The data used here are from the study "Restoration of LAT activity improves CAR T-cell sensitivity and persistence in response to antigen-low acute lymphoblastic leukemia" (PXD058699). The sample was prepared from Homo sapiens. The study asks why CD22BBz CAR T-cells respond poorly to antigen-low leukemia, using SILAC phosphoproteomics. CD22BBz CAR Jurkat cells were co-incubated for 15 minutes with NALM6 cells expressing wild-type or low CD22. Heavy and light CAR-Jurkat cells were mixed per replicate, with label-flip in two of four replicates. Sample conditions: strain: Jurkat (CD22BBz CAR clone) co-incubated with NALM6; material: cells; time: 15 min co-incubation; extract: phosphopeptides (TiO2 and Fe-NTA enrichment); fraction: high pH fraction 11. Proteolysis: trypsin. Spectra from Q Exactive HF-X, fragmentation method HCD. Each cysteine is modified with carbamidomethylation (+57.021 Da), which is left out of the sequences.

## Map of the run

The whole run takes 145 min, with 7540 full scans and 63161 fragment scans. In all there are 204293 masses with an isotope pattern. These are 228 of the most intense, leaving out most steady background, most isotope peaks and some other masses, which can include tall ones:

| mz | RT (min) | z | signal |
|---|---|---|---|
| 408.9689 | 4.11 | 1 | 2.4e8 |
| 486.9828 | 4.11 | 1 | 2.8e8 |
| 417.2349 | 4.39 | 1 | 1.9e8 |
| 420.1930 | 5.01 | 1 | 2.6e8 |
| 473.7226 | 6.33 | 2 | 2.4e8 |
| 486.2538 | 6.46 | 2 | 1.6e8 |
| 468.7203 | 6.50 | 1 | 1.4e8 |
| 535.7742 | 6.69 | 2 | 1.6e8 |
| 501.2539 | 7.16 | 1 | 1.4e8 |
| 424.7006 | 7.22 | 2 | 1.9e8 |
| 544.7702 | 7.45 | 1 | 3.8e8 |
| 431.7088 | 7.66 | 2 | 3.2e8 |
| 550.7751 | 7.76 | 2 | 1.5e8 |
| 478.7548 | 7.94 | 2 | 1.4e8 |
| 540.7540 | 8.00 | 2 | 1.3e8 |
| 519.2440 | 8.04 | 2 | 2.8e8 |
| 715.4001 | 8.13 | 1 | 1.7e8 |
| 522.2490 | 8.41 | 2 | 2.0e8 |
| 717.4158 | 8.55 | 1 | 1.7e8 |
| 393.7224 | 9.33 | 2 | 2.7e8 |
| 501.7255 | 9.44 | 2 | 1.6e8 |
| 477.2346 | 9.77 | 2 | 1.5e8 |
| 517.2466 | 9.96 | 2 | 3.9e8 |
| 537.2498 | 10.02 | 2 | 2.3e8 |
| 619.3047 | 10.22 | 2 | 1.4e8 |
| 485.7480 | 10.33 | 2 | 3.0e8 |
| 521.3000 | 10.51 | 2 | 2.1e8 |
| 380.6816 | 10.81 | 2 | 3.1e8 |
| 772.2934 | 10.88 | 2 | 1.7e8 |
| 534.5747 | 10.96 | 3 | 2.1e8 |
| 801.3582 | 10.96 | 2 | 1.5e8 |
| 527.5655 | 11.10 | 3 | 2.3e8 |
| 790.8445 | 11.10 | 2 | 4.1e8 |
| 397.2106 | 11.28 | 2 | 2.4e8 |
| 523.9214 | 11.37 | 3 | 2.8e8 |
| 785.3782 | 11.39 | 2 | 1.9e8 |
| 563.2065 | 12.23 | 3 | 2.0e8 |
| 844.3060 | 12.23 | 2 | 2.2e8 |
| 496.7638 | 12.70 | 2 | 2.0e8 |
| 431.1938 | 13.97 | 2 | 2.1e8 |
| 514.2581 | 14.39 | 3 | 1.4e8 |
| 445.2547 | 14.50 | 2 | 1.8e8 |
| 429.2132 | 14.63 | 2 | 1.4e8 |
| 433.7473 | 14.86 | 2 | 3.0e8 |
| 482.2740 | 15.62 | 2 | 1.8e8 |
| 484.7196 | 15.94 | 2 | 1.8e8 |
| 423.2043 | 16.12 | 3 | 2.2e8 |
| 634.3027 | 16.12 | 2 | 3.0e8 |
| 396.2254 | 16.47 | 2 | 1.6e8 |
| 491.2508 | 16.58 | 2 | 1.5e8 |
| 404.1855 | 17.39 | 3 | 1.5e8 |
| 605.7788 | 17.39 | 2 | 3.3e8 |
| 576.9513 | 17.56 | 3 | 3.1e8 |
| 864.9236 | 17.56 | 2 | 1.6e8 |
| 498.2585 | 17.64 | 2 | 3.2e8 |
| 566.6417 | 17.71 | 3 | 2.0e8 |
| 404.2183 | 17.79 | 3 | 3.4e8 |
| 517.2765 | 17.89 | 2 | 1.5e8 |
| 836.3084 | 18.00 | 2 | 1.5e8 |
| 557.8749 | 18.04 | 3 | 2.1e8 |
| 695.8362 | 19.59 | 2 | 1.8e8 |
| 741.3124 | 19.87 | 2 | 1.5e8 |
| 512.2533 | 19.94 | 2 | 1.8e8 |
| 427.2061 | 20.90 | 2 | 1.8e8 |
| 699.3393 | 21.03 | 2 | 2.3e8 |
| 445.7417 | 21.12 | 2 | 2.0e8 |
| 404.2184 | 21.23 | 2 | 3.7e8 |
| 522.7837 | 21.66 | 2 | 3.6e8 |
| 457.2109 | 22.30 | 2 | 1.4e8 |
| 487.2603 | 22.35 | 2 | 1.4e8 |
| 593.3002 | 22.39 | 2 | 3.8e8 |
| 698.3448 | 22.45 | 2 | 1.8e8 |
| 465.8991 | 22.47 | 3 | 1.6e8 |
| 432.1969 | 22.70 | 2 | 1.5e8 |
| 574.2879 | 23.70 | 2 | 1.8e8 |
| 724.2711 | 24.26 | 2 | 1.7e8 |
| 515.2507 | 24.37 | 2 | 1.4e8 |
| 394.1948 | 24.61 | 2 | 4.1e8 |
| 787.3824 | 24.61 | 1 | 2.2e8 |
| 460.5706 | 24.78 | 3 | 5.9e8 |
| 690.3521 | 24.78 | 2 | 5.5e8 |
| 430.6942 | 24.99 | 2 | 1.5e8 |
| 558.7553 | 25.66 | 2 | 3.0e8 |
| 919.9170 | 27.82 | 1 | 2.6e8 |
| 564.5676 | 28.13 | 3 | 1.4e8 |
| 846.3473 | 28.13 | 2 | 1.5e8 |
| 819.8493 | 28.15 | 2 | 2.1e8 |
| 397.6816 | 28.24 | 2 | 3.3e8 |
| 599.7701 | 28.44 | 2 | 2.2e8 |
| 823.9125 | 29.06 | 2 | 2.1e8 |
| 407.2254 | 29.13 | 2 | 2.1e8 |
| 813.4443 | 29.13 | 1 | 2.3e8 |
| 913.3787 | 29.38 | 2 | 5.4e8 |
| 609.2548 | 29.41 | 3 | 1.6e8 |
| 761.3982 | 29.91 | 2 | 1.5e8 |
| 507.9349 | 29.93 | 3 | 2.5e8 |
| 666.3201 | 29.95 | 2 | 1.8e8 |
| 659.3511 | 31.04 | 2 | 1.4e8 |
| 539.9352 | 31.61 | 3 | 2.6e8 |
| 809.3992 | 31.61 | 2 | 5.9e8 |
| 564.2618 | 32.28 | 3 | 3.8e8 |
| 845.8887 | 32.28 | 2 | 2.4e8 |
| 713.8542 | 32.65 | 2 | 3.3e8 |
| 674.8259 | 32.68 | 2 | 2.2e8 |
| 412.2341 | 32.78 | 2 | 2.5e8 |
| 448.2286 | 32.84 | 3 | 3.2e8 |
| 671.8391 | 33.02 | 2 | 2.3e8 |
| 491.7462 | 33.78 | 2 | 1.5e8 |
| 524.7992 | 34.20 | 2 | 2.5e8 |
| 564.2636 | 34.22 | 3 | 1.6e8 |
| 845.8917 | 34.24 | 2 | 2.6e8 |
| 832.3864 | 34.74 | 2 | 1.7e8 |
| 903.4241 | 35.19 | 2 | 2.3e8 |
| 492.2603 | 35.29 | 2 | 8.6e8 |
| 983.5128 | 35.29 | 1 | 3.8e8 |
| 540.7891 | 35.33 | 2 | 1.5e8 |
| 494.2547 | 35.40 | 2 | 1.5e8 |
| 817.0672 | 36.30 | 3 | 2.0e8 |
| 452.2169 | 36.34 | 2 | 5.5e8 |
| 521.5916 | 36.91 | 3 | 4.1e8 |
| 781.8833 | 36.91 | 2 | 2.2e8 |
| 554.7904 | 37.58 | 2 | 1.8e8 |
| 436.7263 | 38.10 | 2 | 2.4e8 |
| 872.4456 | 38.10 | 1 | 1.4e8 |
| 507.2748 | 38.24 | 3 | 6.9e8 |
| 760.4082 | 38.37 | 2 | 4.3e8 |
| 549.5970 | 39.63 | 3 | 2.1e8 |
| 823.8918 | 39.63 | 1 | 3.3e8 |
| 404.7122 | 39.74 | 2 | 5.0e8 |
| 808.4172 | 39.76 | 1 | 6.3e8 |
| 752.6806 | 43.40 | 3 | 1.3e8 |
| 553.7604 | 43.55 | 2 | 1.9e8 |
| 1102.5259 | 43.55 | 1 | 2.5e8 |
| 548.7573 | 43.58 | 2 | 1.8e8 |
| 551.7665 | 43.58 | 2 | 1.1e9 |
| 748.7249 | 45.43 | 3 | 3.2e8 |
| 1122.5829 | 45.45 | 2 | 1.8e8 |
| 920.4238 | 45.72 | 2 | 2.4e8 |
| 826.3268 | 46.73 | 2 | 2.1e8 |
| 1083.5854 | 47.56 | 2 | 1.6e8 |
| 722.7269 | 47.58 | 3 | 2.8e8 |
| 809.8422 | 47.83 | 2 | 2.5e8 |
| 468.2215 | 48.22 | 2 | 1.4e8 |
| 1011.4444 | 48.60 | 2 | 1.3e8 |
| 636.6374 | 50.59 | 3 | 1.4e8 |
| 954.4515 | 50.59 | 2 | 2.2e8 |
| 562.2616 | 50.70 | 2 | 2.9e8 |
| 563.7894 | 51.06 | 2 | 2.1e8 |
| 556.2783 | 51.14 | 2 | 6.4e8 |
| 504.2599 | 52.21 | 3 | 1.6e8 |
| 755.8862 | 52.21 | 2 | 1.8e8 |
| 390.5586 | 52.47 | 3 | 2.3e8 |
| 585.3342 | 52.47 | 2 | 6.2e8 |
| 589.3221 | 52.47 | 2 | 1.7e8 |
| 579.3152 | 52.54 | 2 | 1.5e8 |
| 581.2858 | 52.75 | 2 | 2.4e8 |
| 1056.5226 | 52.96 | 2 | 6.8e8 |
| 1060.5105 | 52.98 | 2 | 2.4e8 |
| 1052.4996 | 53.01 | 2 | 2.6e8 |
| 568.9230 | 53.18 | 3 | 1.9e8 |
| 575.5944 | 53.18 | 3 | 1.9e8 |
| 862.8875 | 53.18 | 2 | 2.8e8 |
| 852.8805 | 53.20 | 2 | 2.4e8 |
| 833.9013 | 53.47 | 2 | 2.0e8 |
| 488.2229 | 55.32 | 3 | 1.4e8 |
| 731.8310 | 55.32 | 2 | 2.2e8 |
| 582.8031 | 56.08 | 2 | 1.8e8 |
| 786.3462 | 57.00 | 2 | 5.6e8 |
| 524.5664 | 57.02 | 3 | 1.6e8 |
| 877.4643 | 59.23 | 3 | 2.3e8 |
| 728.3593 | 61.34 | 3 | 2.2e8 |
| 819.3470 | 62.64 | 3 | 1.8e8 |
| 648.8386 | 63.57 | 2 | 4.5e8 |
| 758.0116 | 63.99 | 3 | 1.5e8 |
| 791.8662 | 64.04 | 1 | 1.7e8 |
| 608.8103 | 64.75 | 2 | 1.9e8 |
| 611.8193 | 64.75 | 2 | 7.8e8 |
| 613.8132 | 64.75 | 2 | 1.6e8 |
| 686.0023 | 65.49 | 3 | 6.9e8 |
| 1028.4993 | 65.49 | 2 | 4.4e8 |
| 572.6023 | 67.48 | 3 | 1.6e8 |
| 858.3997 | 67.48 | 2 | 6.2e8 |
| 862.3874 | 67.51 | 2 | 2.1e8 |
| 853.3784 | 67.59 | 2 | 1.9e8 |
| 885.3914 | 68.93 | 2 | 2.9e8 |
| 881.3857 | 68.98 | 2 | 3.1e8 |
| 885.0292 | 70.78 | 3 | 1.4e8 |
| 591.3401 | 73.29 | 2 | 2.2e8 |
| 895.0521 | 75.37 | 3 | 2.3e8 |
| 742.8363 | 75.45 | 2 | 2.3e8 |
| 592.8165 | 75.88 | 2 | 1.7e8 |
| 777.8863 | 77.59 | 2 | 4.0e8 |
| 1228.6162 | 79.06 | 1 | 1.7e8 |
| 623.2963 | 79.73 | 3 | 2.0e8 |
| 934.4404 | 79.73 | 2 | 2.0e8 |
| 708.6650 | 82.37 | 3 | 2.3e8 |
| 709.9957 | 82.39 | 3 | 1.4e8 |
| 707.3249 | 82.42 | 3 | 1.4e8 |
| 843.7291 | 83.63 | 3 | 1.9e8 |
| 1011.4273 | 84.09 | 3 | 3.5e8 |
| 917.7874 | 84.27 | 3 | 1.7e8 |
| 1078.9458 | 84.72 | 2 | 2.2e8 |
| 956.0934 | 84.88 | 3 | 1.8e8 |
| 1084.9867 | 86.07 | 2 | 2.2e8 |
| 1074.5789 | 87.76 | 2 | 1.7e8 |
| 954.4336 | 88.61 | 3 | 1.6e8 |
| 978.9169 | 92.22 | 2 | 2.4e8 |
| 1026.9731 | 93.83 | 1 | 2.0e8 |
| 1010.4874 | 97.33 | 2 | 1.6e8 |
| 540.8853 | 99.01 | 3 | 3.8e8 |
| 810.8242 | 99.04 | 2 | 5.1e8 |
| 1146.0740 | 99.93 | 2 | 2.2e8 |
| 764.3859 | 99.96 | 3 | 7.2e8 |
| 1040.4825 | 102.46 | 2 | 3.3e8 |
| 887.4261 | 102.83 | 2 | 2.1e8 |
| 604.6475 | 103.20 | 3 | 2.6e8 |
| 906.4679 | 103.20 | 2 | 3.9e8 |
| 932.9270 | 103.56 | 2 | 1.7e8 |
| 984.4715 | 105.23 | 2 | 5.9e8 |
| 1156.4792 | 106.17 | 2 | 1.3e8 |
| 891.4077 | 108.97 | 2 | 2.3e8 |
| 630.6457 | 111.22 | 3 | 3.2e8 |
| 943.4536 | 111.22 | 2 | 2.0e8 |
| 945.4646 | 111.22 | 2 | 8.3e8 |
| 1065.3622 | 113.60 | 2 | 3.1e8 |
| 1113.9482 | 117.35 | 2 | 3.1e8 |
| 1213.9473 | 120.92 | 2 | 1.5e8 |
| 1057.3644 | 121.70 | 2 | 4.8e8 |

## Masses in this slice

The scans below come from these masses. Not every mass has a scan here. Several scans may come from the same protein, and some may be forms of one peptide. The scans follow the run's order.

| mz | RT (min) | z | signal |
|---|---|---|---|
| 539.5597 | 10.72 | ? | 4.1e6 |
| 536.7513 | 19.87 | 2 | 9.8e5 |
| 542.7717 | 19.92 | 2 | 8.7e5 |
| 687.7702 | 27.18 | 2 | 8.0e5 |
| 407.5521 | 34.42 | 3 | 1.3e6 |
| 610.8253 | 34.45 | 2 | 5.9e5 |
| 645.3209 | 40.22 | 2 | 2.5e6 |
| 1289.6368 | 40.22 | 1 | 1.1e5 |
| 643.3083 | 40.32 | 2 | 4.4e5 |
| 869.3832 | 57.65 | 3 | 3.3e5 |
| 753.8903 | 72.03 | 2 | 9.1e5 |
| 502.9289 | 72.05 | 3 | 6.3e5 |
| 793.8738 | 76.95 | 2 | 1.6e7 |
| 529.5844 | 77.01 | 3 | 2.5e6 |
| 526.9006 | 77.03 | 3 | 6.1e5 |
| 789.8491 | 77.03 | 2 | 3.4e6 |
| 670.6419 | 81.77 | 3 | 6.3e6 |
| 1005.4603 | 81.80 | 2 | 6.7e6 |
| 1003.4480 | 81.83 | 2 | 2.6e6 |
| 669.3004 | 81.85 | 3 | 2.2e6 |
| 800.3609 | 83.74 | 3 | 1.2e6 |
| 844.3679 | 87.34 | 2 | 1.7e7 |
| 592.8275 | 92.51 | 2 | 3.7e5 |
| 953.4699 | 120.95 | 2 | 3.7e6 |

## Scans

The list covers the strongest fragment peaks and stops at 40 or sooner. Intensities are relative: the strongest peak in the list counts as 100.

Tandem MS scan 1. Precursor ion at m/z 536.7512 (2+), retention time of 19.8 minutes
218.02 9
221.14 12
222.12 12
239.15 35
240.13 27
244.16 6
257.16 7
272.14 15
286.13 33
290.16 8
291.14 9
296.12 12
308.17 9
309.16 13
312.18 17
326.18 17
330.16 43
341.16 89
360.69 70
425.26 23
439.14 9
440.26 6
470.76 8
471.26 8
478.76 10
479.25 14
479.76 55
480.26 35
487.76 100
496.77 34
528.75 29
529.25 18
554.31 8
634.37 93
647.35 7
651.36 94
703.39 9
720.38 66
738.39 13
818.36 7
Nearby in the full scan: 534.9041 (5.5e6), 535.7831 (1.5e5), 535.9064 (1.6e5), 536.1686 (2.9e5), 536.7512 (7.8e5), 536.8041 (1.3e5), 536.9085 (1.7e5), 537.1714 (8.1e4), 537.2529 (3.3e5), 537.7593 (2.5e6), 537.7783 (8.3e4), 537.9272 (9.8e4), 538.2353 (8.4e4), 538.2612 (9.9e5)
What it could be:
* RDS(+79.97)PPPPAR 40%
Source protein: Serine/threonine-protein kinase PAK 4 (PAK4, O96013), if the peptide is right
Fragment annotation: parent-98^2 487.76, y6 634.37, b3-98 341.16, y3-17 326.18, b2 272.14, y7-98 703.39, b3 439.14, y4 440.26

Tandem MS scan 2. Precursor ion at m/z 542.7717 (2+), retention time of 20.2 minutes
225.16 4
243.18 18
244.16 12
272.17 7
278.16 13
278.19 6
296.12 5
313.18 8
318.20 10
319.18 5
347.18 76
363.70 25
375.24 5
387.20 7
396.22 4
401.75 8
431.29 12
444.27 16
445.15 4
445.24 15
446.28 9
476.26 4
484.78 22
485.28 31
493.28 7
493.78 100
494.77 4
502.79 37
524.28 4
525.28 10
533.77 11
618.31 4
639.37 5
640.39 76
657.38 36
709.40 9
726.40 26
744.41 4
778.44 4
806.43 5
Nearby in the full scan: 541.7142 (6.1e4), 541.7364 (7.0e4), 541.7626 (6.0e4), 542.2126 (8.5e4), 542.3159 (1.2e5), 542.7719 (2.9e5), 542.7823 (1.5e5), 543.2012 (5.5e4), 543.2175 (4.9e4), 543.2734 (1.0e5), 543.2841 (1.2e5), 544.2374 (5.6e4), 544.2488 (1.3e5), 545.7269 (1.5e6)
What it could be:
* R(+6.02)DS(+79.97)PPPPAR(+6.02) 99%
Source protein: Serine/threonine-protein kinase PAK 4 (PAK4, O96013)
Fragment annotation: parent-98^2 493.78, b3-98 347.18, y6 640.39, b2 278.16, y4 446.28, y7-98 709.40, y5^2 272.17, b8-98 806.43, b3 445.15

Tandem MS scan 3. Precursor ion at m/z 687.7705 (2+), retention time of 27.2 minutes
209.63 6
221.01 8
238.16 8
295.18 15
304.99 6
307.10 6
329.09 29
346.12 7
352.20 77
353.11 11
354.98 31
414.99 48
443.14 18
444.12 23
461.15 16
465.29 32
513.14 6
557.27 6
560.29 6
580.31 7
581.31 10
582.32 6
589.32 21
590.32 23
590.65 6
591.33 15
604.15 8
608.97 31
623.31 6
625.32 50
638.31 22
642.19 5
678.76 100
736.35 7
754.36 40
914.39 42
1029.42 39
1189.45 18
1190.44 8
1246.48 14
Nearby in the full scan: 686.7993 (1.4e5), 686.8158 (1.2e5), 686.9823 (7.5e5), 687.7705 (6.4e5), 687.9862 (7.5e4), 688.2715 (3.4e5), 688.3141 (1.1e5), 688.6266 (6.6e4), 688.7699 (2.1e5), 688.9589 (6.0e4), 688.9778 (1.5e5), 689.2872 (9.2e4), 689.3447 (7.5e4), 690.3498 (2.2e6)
What it could be:
* QGCDCECLGGGR(+6.02) 99%
Source protein: 14 kDa phosphohistidine phosphatase (PHPT1, Q9NRX4)
Fragment annotation: parent-18^2 678.76, y4 352.20, y6 625.32, y8 914.39, y7 754.36, y9 1029.42, y5 465.29, b3-17 329.09, b4-17 444.12, b4-18 443.14, y10 1189.45, b4 461.15, y3 295.18, y11 1246.48, b5-17 604.15, y2 238.16, y7-18 736.35, b3 346.12

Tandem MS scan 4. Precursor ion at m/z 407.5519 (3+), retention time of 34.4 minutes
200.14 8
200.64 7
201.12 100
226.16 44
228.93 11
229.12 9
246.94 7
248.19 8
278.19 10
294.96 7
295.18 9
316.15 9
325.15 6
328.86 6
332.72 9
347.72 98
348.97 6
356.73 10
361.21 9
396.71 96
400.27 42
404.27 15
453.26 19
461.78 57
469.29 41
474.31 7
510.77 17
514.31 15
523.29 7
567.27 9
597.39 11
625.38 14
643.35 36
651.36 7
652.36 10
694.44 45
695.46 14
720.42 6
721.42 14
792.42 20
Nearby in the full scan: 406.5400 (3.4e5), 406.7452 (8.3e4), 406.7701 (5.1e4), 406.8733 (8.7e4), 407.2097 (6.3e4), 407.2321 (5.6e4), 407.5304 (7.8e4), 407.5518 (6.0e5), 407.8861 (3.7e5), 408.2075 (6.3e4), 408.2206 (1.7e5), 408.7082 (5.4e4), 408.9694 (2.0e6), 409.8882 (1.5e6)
What it could be:
* TVDLPKS(+79.97)PKR 99%
Source protein: Protein THEMIS (THEMIS, Q8N1K5)
Fragment annotation: b2 201.12, y6-98^2 347.72, y6^2 396.71, y8-98^2 461.78, y6-98 694.44, internal PK 226.16, y3 400.27, y4-98 469.29, y6 792.42, y7^2 453.26, y8^2 510.77, y7-98^2 404.27, y5-98 597.39, b3 316.15, internal DL 229.12, y4 567.27, y3^2 200.64

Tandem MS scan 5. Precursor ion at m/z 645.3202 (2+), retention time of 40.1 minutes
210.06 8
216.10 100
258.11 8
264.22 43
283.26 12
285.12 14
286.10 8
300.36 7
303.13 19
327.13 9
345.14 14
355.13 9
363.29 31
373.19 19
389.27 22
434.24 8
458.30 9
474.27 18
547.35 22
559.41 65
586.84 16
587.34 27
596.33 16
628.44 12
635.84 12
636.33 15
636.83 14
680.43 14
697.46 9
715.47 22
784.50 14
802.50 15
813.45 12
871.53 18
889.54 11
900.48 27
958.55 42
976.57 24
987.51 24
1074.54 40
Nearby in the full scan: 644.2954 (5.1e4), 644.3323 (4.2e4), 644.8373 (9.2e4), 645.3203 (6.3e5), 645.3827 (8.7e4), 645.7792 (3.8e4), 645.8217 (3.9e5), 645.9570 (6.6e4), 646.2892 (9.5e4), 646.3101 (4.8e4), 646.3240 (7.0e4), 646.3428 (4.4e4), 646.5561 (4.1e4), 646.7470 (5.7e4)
What it could be:
* TNSSSSS(+79.97)PVVLK(+4.03) 95%
Source protein: BRCA2-interacting transcriptional repressor EMSY (EMSY, Q7Z589)
Fragment annotation: b2 216.10, y5 559.41, y2 264.22, y10 1074.54, y3 363.29, y8 900.48, y9 987.51, y10-98 976.57, y7-98 715.47, b3 303.13, parent-98^2 596.33, y8-98 802.50, b3-18 285.12, y6-98 628.44, y7 813.45, b3-17 286.10

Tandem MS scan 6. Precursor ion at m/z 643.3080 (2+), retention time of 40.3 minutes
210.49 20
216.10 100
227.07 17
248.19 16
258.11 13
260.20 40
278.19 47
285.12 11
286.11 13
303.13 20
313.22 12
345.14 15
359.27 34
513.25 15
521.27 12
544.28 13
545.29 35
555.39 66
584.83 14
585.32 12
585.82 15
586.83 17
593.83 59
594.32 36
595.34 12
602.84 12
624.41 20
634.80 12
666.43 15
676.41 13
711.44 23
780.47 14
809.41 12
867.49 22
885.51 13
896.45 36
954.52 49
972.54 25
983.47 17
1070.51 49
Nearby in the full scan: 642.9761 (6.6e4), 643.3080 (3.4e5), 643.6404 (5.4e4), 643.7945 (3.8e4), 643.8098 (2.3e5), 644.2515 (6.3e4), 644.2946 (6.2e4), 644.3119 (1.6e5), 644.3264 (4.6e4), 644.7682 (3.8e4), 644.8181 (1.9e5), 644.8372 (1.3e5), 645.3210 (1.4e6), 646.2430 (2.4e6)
Relative to scan 5, this peptide measures about 4.02 Da lighter. The peaks in common include that scan's b2 and b3. Shifted by that mass: that scan's y2 to 260.20, y3 to 359.27, y5 to 555.39, y8 to 896.45, y9 to 983.47.
What it could be:
* TNSSSSS(+79.97)PVVLK 95%
Source protein: BRCA2-interacting transcriptional repressor EMSY (EMSY, Q7Z589)
Fragment annotation: b2 216.10, y5 555.39, y10 1070.51, y2 260.20, parent-98^2 594.32, y8 896.45, y3 359.27, y10-98 972.54, y7-98 711.44, y6-98 624.41, b3 303.13, y9 983.47, y9-98 885.51, b3-17 286.11, y7 809.41, parent-17^2 634.80, b3-18 285.12

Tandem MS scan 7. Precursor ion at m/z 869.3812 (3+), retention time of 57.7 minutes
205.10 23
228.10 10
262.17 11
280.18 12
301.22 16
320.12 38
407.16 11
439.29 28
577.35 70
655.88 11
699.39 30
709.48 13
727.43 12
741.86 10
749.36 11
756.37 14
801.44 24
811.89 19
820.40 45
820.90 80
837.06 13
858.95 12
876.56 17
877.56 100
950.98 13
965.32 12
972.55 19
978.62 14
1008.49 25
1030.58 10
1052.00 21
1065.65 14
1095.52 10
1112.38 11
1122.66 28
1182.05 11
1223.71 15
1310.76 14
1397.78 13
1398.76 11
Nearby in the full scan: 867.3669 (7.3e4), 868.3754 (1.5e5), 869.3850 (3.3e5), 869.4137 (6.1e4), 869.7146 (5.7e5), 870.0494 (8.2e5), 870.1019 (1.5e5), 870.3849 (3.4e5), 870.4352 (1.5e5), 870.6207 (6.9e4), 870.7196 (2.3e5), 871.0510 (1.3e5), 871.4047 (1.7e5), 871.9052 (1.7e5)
What it could be:
* FGDSSDS(+79.97)DNGFSSTGSTPAK(+4.03)PTVEK(+4.03) 55%
* FGDSS(+79.97)DSDNGFSSTGSTPAK(+4.03)PTVEK(+4.03) 35%
The fragments leave the site open.
Source protein: m7GpppN-mRNA hydrolase (DCP2, Q8IU60)
Fragment annotation, assuming the first: y8 877.56, y5 577.35, b3 320.12, y14^2 699.39, y8^2 439.29, y11 1122.66, y16^2 801.44, b2 205.10, internal PAK(+4.03) 301.22, y12 1223.71, y9 978.62, y10 1065.65, y13 1310.76, y6 709.48, y14 1397.78, y2 280.18, y13^2 655.88, b4 407.16, y2-18 262.17

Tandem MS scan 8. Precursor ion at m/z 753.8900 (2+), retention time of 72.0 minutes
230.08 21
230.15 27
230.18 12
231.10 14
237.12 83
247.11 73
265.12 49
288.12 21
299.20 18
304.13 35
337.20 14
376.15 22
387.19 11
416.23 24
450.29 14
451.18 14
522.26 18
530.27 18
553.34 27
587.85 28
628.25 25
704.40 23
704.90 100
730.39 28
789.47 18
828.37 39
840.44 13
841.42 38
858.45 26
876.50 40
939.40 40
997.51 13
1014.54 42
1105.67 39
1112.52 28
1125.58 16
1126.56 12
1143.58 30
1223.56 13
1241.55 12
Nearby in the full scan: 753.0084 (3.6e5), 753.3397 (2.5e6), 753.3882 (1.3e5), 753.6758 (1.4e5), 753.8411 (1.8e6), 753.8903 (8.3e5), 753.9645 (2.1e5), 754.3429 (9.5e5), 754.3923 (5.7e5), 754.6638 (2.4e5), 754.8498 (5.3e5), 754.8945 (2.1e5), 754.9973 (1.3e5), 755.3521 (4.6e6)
What it could be:
* SFS(+79.97)PK(+4.03)SPLELGEK(+4.03) 95%
Source protein: NGFI-A-binding protein 2 (NAB2, Q15742)
Fragment annotation: parent-98^2 704.90, y8 876.50, y10 1105.67, b3-98 304.13, y11-98^2 587.85, y10^2 553.34, y7 789.47, y4 450.29, y3 337.20

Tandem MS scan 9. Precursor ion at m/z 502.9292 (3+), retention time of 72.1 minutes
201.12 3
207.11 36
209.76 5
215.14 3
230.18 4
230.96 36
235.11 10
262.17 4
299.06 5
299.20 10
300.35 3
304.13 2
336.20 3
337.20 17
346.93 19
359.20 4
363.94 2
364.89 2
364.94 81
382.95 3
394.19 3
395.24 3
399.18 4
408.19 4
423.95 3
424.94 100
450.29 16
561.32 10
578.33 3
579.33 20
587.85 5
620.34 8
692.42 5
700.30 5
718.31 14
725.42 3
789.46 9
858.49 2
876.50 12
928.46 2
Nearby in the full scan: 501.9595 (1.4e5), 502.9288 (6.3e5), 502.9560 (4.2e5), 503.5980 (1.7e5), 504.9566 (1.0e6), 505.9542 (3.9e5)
The same neutral mass as scan 8, at another charge and at about the same time. Shared peaks include scan 8's y3, y4, y7 and y8.
What it could be:
* SFS(+79.97)PK(+4.03)SPLELGEK(+4.03) 99%
Source protein: NGFI-A-binding protein 2 (NAB2, Q15742)
Fragment annotation: a2 207.11, y5 579.33, y3 337.20, y4 450.29, b6 718.31, y8 876.50, b2 235.11, y5-18 561.32, y7 789.46, b6-98 620.34, y11-98^2 587.85, b6-18 700.30, y6 692.42, b7-18^2 399.18, b7^2 408.19, internal PK(+4.03) 230.18, y2-18 262.17, b7-98^2 359.20, y7^2 395.24, b8 928.46, b3-98 304.13, y8-18 858.49

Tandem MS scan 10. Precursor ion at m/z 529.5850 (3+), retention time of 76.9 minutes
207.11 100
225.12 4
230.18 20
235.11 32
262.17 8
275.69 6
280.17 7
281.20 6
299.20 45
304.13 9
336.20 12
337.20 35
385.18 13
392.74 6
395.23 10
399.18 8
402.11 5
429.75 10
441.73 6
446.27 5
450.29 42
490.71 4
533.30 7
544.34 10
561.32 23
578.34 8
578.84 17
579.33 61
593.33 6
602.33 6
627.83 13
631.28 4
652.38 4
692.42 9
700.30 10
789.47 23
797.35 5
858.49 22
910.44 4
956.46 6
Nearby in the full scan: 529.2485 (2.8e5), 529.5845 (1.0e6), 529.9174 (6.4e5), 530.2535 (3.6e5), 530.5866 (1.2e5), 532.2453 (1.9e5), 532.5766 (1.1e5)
Compared with scan 9, the neutral mass is about 79.97 Da heavier. Recurring here: that scan's b2, y3, y4, y5, y6, y7 and y7^2. Moved by the same mass: that scan's y8 to 956.46.
What it could be:
* SFS(+79.97)PK(+4.03)S(+79.97)PLELGEK(+4.03) 99%
Source protein: NGFI-A-binding protein 2 (NAB2, Q15742)
Fragment annotation: a2 207.11, y5 579.33, y4 450.29, y3 337.20, b2 235.11, y7 789.47, y5-18 561.32, y8-98 858.49, internal PK(+4.03) 230.18, y11-98^2 627.83, y10-98^2 544.34, b6-98 700.30, y8-98^2 429.75, y7^2 395.23, b3-98 304.13, y6 692.42, y2-18 262.17, b7-98^2 399.18, b5-98 533.30, y8 956.46, y10^2 593.33, b3 402.11, b7-98 797.35, b5 631.28, b8-98 910.44

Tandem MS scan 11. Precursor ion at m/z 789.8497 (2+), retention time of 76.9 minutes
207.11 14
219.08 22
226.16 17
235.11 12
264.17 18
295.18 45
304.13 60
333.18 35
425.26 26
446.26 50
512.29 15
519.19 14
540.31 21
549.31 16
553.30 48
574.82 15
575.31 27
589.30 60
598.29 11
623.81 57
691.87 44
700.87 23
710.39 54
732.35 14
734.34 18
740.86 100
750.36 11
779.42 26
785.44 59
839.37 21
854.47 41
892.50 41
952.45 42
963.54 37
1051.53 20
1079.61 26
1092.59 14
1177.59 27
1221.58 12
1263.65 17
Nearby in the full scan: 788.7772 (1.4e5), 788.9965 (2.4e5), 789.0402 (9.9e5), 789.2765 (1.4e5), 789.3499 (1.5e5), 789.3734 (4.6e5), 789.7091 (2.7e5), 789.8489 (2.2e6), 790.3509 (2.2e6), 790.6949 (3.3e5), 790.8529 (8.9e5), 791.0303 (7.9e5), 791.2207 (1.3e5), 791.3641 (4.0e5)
What it could be:
* SFS(+79.97)PKS(+79.97)PLELGEK 99%
Source protein: NGFI-A-binding protein 2 (NAB2, Q15742)
Fragment annotation: parent-98^2 740.86, y10^2 589.30, b3-98 304.13, y7 785.44, y11-98^2 623.81, y4 446.26, y8 952.45, y8-98 854.47, y3 333.18, y10 1177.59, y10-98 1079.61, y10-98^2 540.31, internal PK 226.16, a2 207.11, b2 235.11

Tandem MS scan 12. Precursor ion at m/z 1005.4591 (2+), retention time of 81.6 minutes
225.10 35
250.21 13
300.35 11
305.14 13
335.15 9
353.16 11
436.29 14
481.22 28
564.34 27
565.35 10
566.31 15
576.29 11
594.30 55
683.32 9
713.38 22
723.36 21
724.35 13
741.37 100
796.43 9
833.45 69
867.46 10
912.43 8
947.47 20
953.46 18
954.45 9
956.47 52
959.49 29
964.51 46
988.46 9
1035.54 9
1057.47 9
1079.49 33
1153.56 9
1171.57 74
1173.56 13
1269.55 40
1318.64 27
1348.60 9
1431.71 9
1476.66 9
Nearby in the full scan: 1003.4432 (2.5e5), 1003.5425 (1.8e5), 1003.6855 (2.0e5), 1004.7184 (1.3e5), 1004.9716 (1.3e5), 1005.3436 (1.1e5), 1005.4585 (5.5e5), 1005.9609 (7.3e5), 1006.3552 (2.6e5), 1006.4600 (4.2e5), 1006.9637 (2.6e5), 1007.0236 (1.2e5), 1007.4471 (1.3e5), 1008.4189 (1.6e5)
What it could be:
* HSQQLFPDGS(+79.97)PGDQWVK(+4.03) 99%
Source protein: m7GpppN-mRNA hydrolase (DCP2, Q8IU60)
Fragment annotation: b6 741.37, y11-98 1171.57, y7 833.45, b5 594.30, parent-98^2 956.47, y11 1269.55, b2 225.10, b10-98 1079.49, y9-98 959.49, b4 481.22, y4 564.34, y12-98 1318.64, a6 713.38, b6-18 723.36, b8 953.46, a5 566.31, y3 436.29, y2 250.21, b6-17 724.35, b3 353.16, b5-18 576.29, b13-98 1348.60, y9 1057.47, y13-98 1431.71, internal PGDQWV 683.32, b14-98 1476.66, b3-18 335.15

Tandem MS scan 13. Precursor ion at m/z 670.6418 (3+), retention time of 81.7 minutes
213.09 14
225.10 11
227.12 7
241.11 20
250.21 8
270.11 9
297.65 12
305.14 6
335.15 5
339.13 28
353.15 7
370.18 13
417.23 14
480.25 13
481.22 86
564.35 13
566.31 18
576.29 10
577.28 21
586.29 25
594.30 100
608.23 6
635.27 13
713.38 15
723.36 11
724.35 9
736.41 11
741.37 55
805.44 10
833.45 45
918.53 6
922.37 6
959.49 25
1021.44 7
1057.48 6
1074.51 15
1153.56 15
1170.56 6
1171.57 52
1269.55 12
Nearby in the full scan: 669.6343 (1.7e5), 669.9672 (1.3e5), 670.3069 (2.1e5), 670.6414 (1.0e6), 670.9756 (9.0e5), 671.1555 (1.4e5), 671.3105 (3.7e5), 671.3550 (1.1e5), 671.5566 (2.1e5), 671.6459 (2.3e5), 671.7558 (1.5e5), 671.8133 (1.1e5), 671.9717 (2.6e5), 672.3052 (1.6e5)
The same neutral mass as scan 12, at another charge and at about the same time. Recurring here: that scan's b3, b4, b5, b6, y2, y4, y7 and y11.
What it could be:
* HSQQLFPDGS(+79.97)PGDQWVK(+4.03) 99%
Source protein: m7GpppN-mRNA hydrolase (DCP2, Q8IU60)
Fragment annotation: b5 594.30, b4 481.22, b6 741.37, y11-98 1171.57, y7 833.45, y9-98 959.49, y11-98^2 586.29, b4^2 241.11, a5 566.31, y10-98 1074.51, a6 713.38, y7^2 417.23, internal PD 213.09, y11^2 635.27, y4 564.35, y9-98^2 480.25, b5^2 297.65, y11 1269.55, b2 225.10, b6-18 723.36, b5-18 576.29, internal PDG 270.11, b6-17 724.35, y2 250.21, b3 353.15, b3-18 335.15

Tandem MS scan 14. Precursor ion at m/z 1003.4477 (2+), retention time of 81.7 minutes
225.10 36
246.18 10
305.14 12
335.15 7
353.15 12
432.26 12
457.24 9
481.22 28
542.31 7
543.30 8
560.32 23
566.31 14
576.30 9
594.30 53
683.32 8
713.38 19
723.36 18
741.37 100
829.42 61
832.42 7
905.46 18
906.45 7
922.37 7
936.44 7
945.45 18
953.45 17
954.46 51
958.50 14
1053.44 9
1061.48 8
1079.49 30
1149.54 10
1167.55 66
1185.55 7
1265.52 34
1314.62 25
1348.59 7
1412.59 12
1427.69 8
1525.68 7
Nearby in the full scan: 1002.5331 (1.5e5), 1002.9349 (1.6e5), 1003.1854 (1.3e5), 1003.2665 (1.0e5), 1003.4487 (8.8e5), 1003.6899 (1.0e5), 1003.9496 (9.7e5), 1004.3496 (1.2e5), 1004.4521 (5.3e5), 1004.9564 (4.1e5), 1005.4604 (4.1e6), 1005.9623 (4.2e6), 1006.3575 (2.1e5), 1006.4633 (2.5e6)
Relative to scan 13, this peptide measures about 4.02 Da lighter. Shared peaks include that scan's b2, b4, b5 and b6. Moved by the same mass: that scan's y2 to 246.18, y4 to 560.32, y7 to 829.42, y11 to 1265.52.
What it could be:
* HSQQLFPDGS(+79.97)PGDQWVK 99%
Source protein: m7GpppN-mRNA hydrolase (DCP2, Q8IU60)
Fragment annotation: b6 741.37, y11-98 1167.55, y7 829.42, b5 594.30, parent-98^2 954.46, b2 225.10, y11 1265.52, b10-98 1079.49, b4 481.22, y12-98 1314.62, y4 560.32, a6 713.38, b6-18 723.36, b8 953.45, a5 566.31, y12 1412.59, y3 432.26, y2 246.18, b5-18 576.30, y9 1053.44, internal SQQL 457.24, y4-17 543.30, internal PGDQWV 683.32, b13-98 1348.59, b3-18 335.15, y4-18 542.31, y13 1525.68

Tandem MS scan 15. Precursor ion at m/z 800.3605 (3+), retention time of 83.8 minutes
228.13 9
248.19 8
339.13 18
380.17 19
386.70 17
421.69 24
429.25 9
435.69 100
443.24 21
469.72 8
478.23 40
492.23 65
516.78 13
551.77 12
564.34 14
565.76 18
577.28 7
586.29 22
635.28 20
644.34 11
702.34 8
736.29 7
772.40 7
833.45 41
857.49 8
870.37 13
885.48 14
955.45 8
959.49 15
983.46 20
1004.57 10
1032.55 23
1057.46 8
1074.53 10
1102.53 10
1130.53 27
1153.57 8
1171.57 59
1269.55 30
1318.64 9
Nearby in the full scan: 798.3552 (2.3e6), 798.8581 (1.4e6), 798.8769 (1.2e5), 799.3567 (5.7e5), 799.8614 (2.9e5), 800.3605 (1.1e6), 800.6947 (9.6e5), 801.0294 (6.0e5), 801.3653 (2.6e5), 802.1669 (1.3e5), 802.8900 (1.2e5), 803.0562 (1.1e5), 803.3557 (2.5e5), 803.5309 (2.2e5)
Relative to scan 12, this peptide measures about 389.16 Da heavier. Recurring here: that scan's y4, y7, y9 and y11. Shifted by that mass: scan 12's b4 to 870.37 (b6 here), b5 to 983.46 (b7 here), b6 to 1130.53 (b8 here).
What it could be:
* FR(+6.02)HS(+79.97)QQLFPDGS(+79.97)PGDQWVK(+4.03) 90%
Source protein: m7GpppN-mRNA hydrolase (DCP2, Q8IU60)
Fragment annotation: b6^2 435.69, b7^2 492.23, y11-98 1171.57, y7 833.45, y11 1269.55, b8 1130.53, b8-98 1032.55, y11-98^2 586.29, b7-98^2 443.24, y11^2 635.28, b7 983.46, b8^2 565.76, b6-98^2 386.70, y9-98 959.49, b7-98 885.48, y4 564.34, b8-98^2 516.78, b6 870.37, b5-98 644.34, a8 1102.53, y10-98 1074.53, b3-18 429.25, y12-98 1318.64, y9 1057.46, b6-98 772.40

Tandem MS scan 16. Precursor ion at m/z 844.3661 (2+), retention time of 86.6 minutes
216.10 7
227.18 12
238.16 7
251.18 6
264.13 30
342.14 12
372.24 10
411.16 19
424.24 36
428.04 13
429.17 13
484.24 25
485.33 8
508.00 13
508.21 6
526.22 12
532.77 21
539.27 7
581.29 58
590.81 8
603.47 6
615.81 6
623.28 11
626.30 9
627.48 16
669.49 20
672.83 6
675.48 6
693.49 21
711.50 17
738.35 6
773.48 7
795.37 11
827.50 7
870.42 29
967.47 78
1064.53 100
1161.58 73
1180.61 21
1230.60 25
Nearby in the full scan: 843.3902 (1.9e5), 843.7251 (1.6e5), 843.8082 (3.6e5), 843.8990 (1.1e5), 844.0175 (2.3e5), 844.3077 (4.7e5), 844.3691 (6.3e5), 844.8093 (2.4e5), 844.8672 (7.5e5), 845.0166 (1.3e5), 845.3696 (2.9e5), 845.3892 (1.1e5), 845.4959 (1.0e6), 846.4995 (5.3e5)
What it could be:
* SGTNS(+79.97)PPPPFSDWGR(+6.02) 99%
Source protein: F-box only protein 4 (FBXO4, Q9UKT5)
Fragment annotation: y9 1064.53, y8 967.47, y10 1161.58, y10^2 581.29, y3 424.24, y7 870.42, y8^2 484.24, y11-98 1230.60, y9^2 532.77, b5-98 429.17, b4-18 342.14, b6-98 526.22, b7-98 623.28, y5 626.30, y2 238.16, internal TN 216.10, y4 539.27, y12-98^2 672.83, y11-98^2 615.81

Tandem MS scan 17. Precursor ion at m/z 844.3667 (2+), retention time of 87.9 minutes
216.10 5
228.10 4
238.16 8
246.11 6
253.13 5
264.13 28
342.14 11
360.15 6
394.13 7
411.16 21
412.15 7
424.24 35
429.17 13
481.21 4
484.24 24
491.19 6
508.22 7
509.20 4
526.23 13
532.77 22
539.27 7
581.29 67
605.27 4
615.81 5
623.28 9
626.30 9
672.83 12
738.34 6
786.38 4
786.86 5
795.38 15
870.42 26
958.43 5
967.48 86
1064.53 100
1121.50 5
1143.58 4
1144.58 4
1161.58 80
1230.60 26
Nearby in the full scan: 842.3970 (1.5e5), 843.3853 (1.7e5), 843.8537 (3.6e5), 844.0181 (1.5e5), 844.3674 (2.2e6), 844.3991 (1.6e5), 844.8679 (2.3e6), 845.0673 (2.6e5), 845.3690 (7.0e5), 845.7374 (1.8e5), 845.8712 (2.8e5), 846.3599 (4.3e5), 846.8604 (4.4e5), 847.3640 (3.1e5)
The same precursor as scan 16. The peaks in common include scan 16's y5, y7, y8, y8^2, y9, y9^2, y10 and y10^2.
What it could be:
* SGTNS(+79.97)PPPPFSDWGR(+6.02) 99%
Source protein: F-box only protein 4 (FBXO4, Q9UKT5)
Fragment annotation: y9 1064.53, y8 967.48, y10 1161.58, y10^2 581.29, y3 424.24, y7 870.42, y11-98 1230.60, y8^2 484.24, y9^2 532.77, parent-98^2 795.38, b5-98 429.17, b6-98 526.23, y12-98^2 672.83, b4-18 342.14, b7-98 623.28, y5 626.30, y2 238.16, y4 539.27, b3 246.11, b4 360.15, internal TN 216.10, y11-98^2 615.81, b3-18 228.10

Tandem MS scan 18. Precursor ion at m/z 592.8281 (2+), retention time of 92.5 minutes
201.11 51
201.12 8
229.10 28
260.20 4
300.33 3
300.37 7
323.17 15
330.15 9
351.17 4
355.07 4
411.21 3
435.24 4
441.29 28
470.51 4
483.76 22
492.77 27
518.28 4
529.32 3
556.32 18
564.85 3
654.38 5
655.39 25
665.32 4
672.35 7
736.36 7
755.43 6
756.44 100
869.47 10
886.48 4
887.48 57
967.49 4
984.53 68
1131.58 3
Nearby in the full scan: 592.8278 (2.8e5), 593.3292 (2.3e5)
What it could be:
* SIPMTVDFIR(+6.02) 99%
Source protein: Hypoxanthine-guanine phosphoribosyltransferase (HPRT1, P00492)
Fragment annotation: y6 756.44, y8 984.53, y7 887.48, internal PM-28 201.11, y3 441.29, internal PM 229.10, y8^2 492.77, y5 655.39, y8-18^2 483.76, y4 556.32, y7-18 869.47, internal PMT 330.15, b2 201.12, y7-18^2 435.24, b4-18 411.21

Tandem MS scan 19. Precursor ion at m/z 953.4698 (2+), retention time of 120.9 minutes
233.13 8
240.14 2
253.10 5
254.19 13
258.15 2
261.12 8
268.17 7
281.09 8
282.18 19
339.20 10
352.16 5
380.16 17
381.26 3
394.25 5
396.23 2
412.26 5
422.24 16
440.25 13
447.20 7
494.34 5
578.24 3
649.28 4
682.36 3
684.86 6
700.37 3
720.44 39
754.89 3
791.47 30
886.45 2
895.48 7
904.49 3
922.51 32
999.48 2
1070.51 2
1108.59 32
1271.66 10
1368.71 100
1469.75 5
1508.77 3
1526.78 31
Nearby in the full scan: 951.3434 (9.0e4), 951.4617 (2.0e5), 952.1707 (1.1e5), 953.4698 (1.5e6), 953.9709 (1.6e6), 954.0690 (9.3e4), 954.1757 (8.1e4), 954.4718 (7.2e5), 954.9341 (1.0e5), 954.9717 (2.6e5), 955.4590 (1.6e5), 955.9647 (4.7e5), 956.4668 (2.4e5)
What it could be:
* S(+79.97)LVGTPYWMAPELISR(+6.02) 99%
Source protein: Serine/threonine-protein kinase PAK 4 (PAK4, O96013)
Fragment annotation: y11 1368.71, y6 720.44, y8 922.51, y9 1108.59, y13 1526.78, y7 791.47, b3-98 282.18, b3 380.16, b5-98 440.25, y10 1271.66, b4-98 339.20, internal PY-28 233.13, internal PY 261.12, b2 281.09, internal PYW 447.20, y2 268.17, y11^2 684.86, y12 1469.75, y4 494.34, a2 253.10, a3 352.16, internal PYWMA 649.28, y13-18 1508.77, y3 381.26, y13-18^2 754.89, internal PYWM 578.24, b7-98 700.37, internal VGT-18 240.14, internal VGT 258.15, b8-98 886.45

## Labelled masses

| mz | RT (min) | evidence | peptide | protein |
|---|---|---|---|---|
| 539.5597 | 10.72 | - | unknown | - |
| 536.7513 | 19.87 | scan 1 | RDS(+79.97)PPPPAR (only a guess) | PAK4, if the peptide is right |
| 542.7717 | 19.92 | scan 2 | R(+6.02)DS(+79.97)PPPPAR(+6.02) | PAK4 |
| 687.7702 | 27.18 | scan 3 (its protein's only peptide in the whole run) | QGCDCECLGGGR(+6.02) | PHPT1 (rests on one peptide) |
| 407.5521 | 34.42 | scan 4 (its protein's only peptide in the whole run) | TVDLPKS(+79.97)PKR | THEMIS (rests on one peptide) |
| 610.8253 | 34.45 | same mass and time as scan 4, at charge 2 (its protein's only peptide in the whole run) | TVDLPKS(+79.97)PKR | THEMIS (rests on one peptide) |
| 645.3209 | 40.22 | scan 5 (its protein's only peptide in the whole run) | TNSSSSS(+79.97)PVVLK(+4.03) | EMSY (rests on one peptide) |
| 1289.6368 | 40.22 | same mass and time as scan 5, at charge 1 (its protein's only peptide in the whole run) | TNSSSSS(+79.97)PVVLK(+4.03) | EMSY (rests on one peptide) |
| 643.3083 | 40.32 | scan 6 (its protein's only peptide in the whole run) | TNSSSSS(+79.97)PVVLK | EMSY (rests on one peptide) |
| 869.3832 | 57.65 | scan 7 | FGDSSDS(+79.97)DNGFSSTGSTPAK(+4.03)PTVEK(+4.03) (site uncertain) | DCP2 |
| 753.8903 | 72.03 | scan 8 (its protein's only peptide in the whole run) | SFS(+79.97)PK(+4.03)SPLELGEK(+4.03) | NAB2 (rests on one peptide) |
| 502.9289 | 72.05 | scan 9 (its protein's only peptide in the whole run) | SFS(+79.97)PK(+4.03)SPLELGEK(+4.03) | NAB2 (rests on one peptide) |
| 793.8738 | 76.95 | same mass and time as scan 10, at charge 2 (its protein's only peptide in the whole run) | SFS(+79.97)PK(+4.03)S(+79.97)PLELGEK(+4.03) | NAB2 (rests on one peptide) |
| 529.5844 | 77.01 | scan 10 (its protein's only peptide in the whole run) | SFS(+79.97)PK(+4.03)S(+79.97)PLELGEK(+4.03) | NAB2 (rests on one peptide) |
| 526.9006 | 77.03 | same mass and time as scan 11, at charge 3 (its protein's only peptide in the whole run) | SFS(+79.97)PKS(+79.97)PLELGEK | NAB2 (rests on one peptide) |
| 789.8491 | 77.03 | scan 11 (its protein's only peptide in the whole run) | SFS(+79.97)PKS(+79.97)PLELGEK | NAB2 (rests on one peptide) |
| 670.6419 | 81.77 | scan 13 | HSQQLFPDGS(+79.97)PGDQWVK(+4.03) | DCP2 |
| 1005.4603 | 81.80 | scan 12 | HSQQLFPDGS(+79.97)PGDQWVK(+4.03) | DCP2 |
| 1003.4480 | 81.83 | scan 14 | HSQQLFPDGS(+79.97)PGDQWVK | DCP2 |
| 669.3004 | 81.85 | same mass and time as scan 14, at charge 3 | HSQQLFPDGS(+79.97)PGDQWVK | DCP2 |
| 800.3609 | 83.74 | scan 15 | FR(+6.02)HS(+79.97)QQLFPDGS(+79.97)PGDQWVK(+4.03) | DCP2 |
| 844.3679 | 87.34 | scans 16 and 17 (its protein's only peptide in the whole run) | SGTNS(+79.97)PPPPFSDWGR(+6.02) | FBXO4 (rests on one peptide) |
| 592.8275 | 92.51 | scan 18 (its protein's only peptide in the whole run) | SIPMTVDFIR(+6.02) | HPRT1 (rests on one peptide) |
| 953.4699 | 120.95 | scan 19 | S(+79.97)LVGTPYWMAPELISR(+6.02) | PAK4 |

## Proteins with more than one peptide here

- Scans 2 and 19: 2 peptides of Serine/threonine-protein kinase PAK 4 (PAK4, O96013). These scans cover residues 102-110 and 474-489 of its 591 residues. Scan 1 may belong here too.
- Scans 7, 12, 13, 14 and 15: 3 peptides of m7GpppN-mRNA hydrolase (DCP2, Q8IU60). These scans cover residues 243-267 and 273-291 of its 420 residues.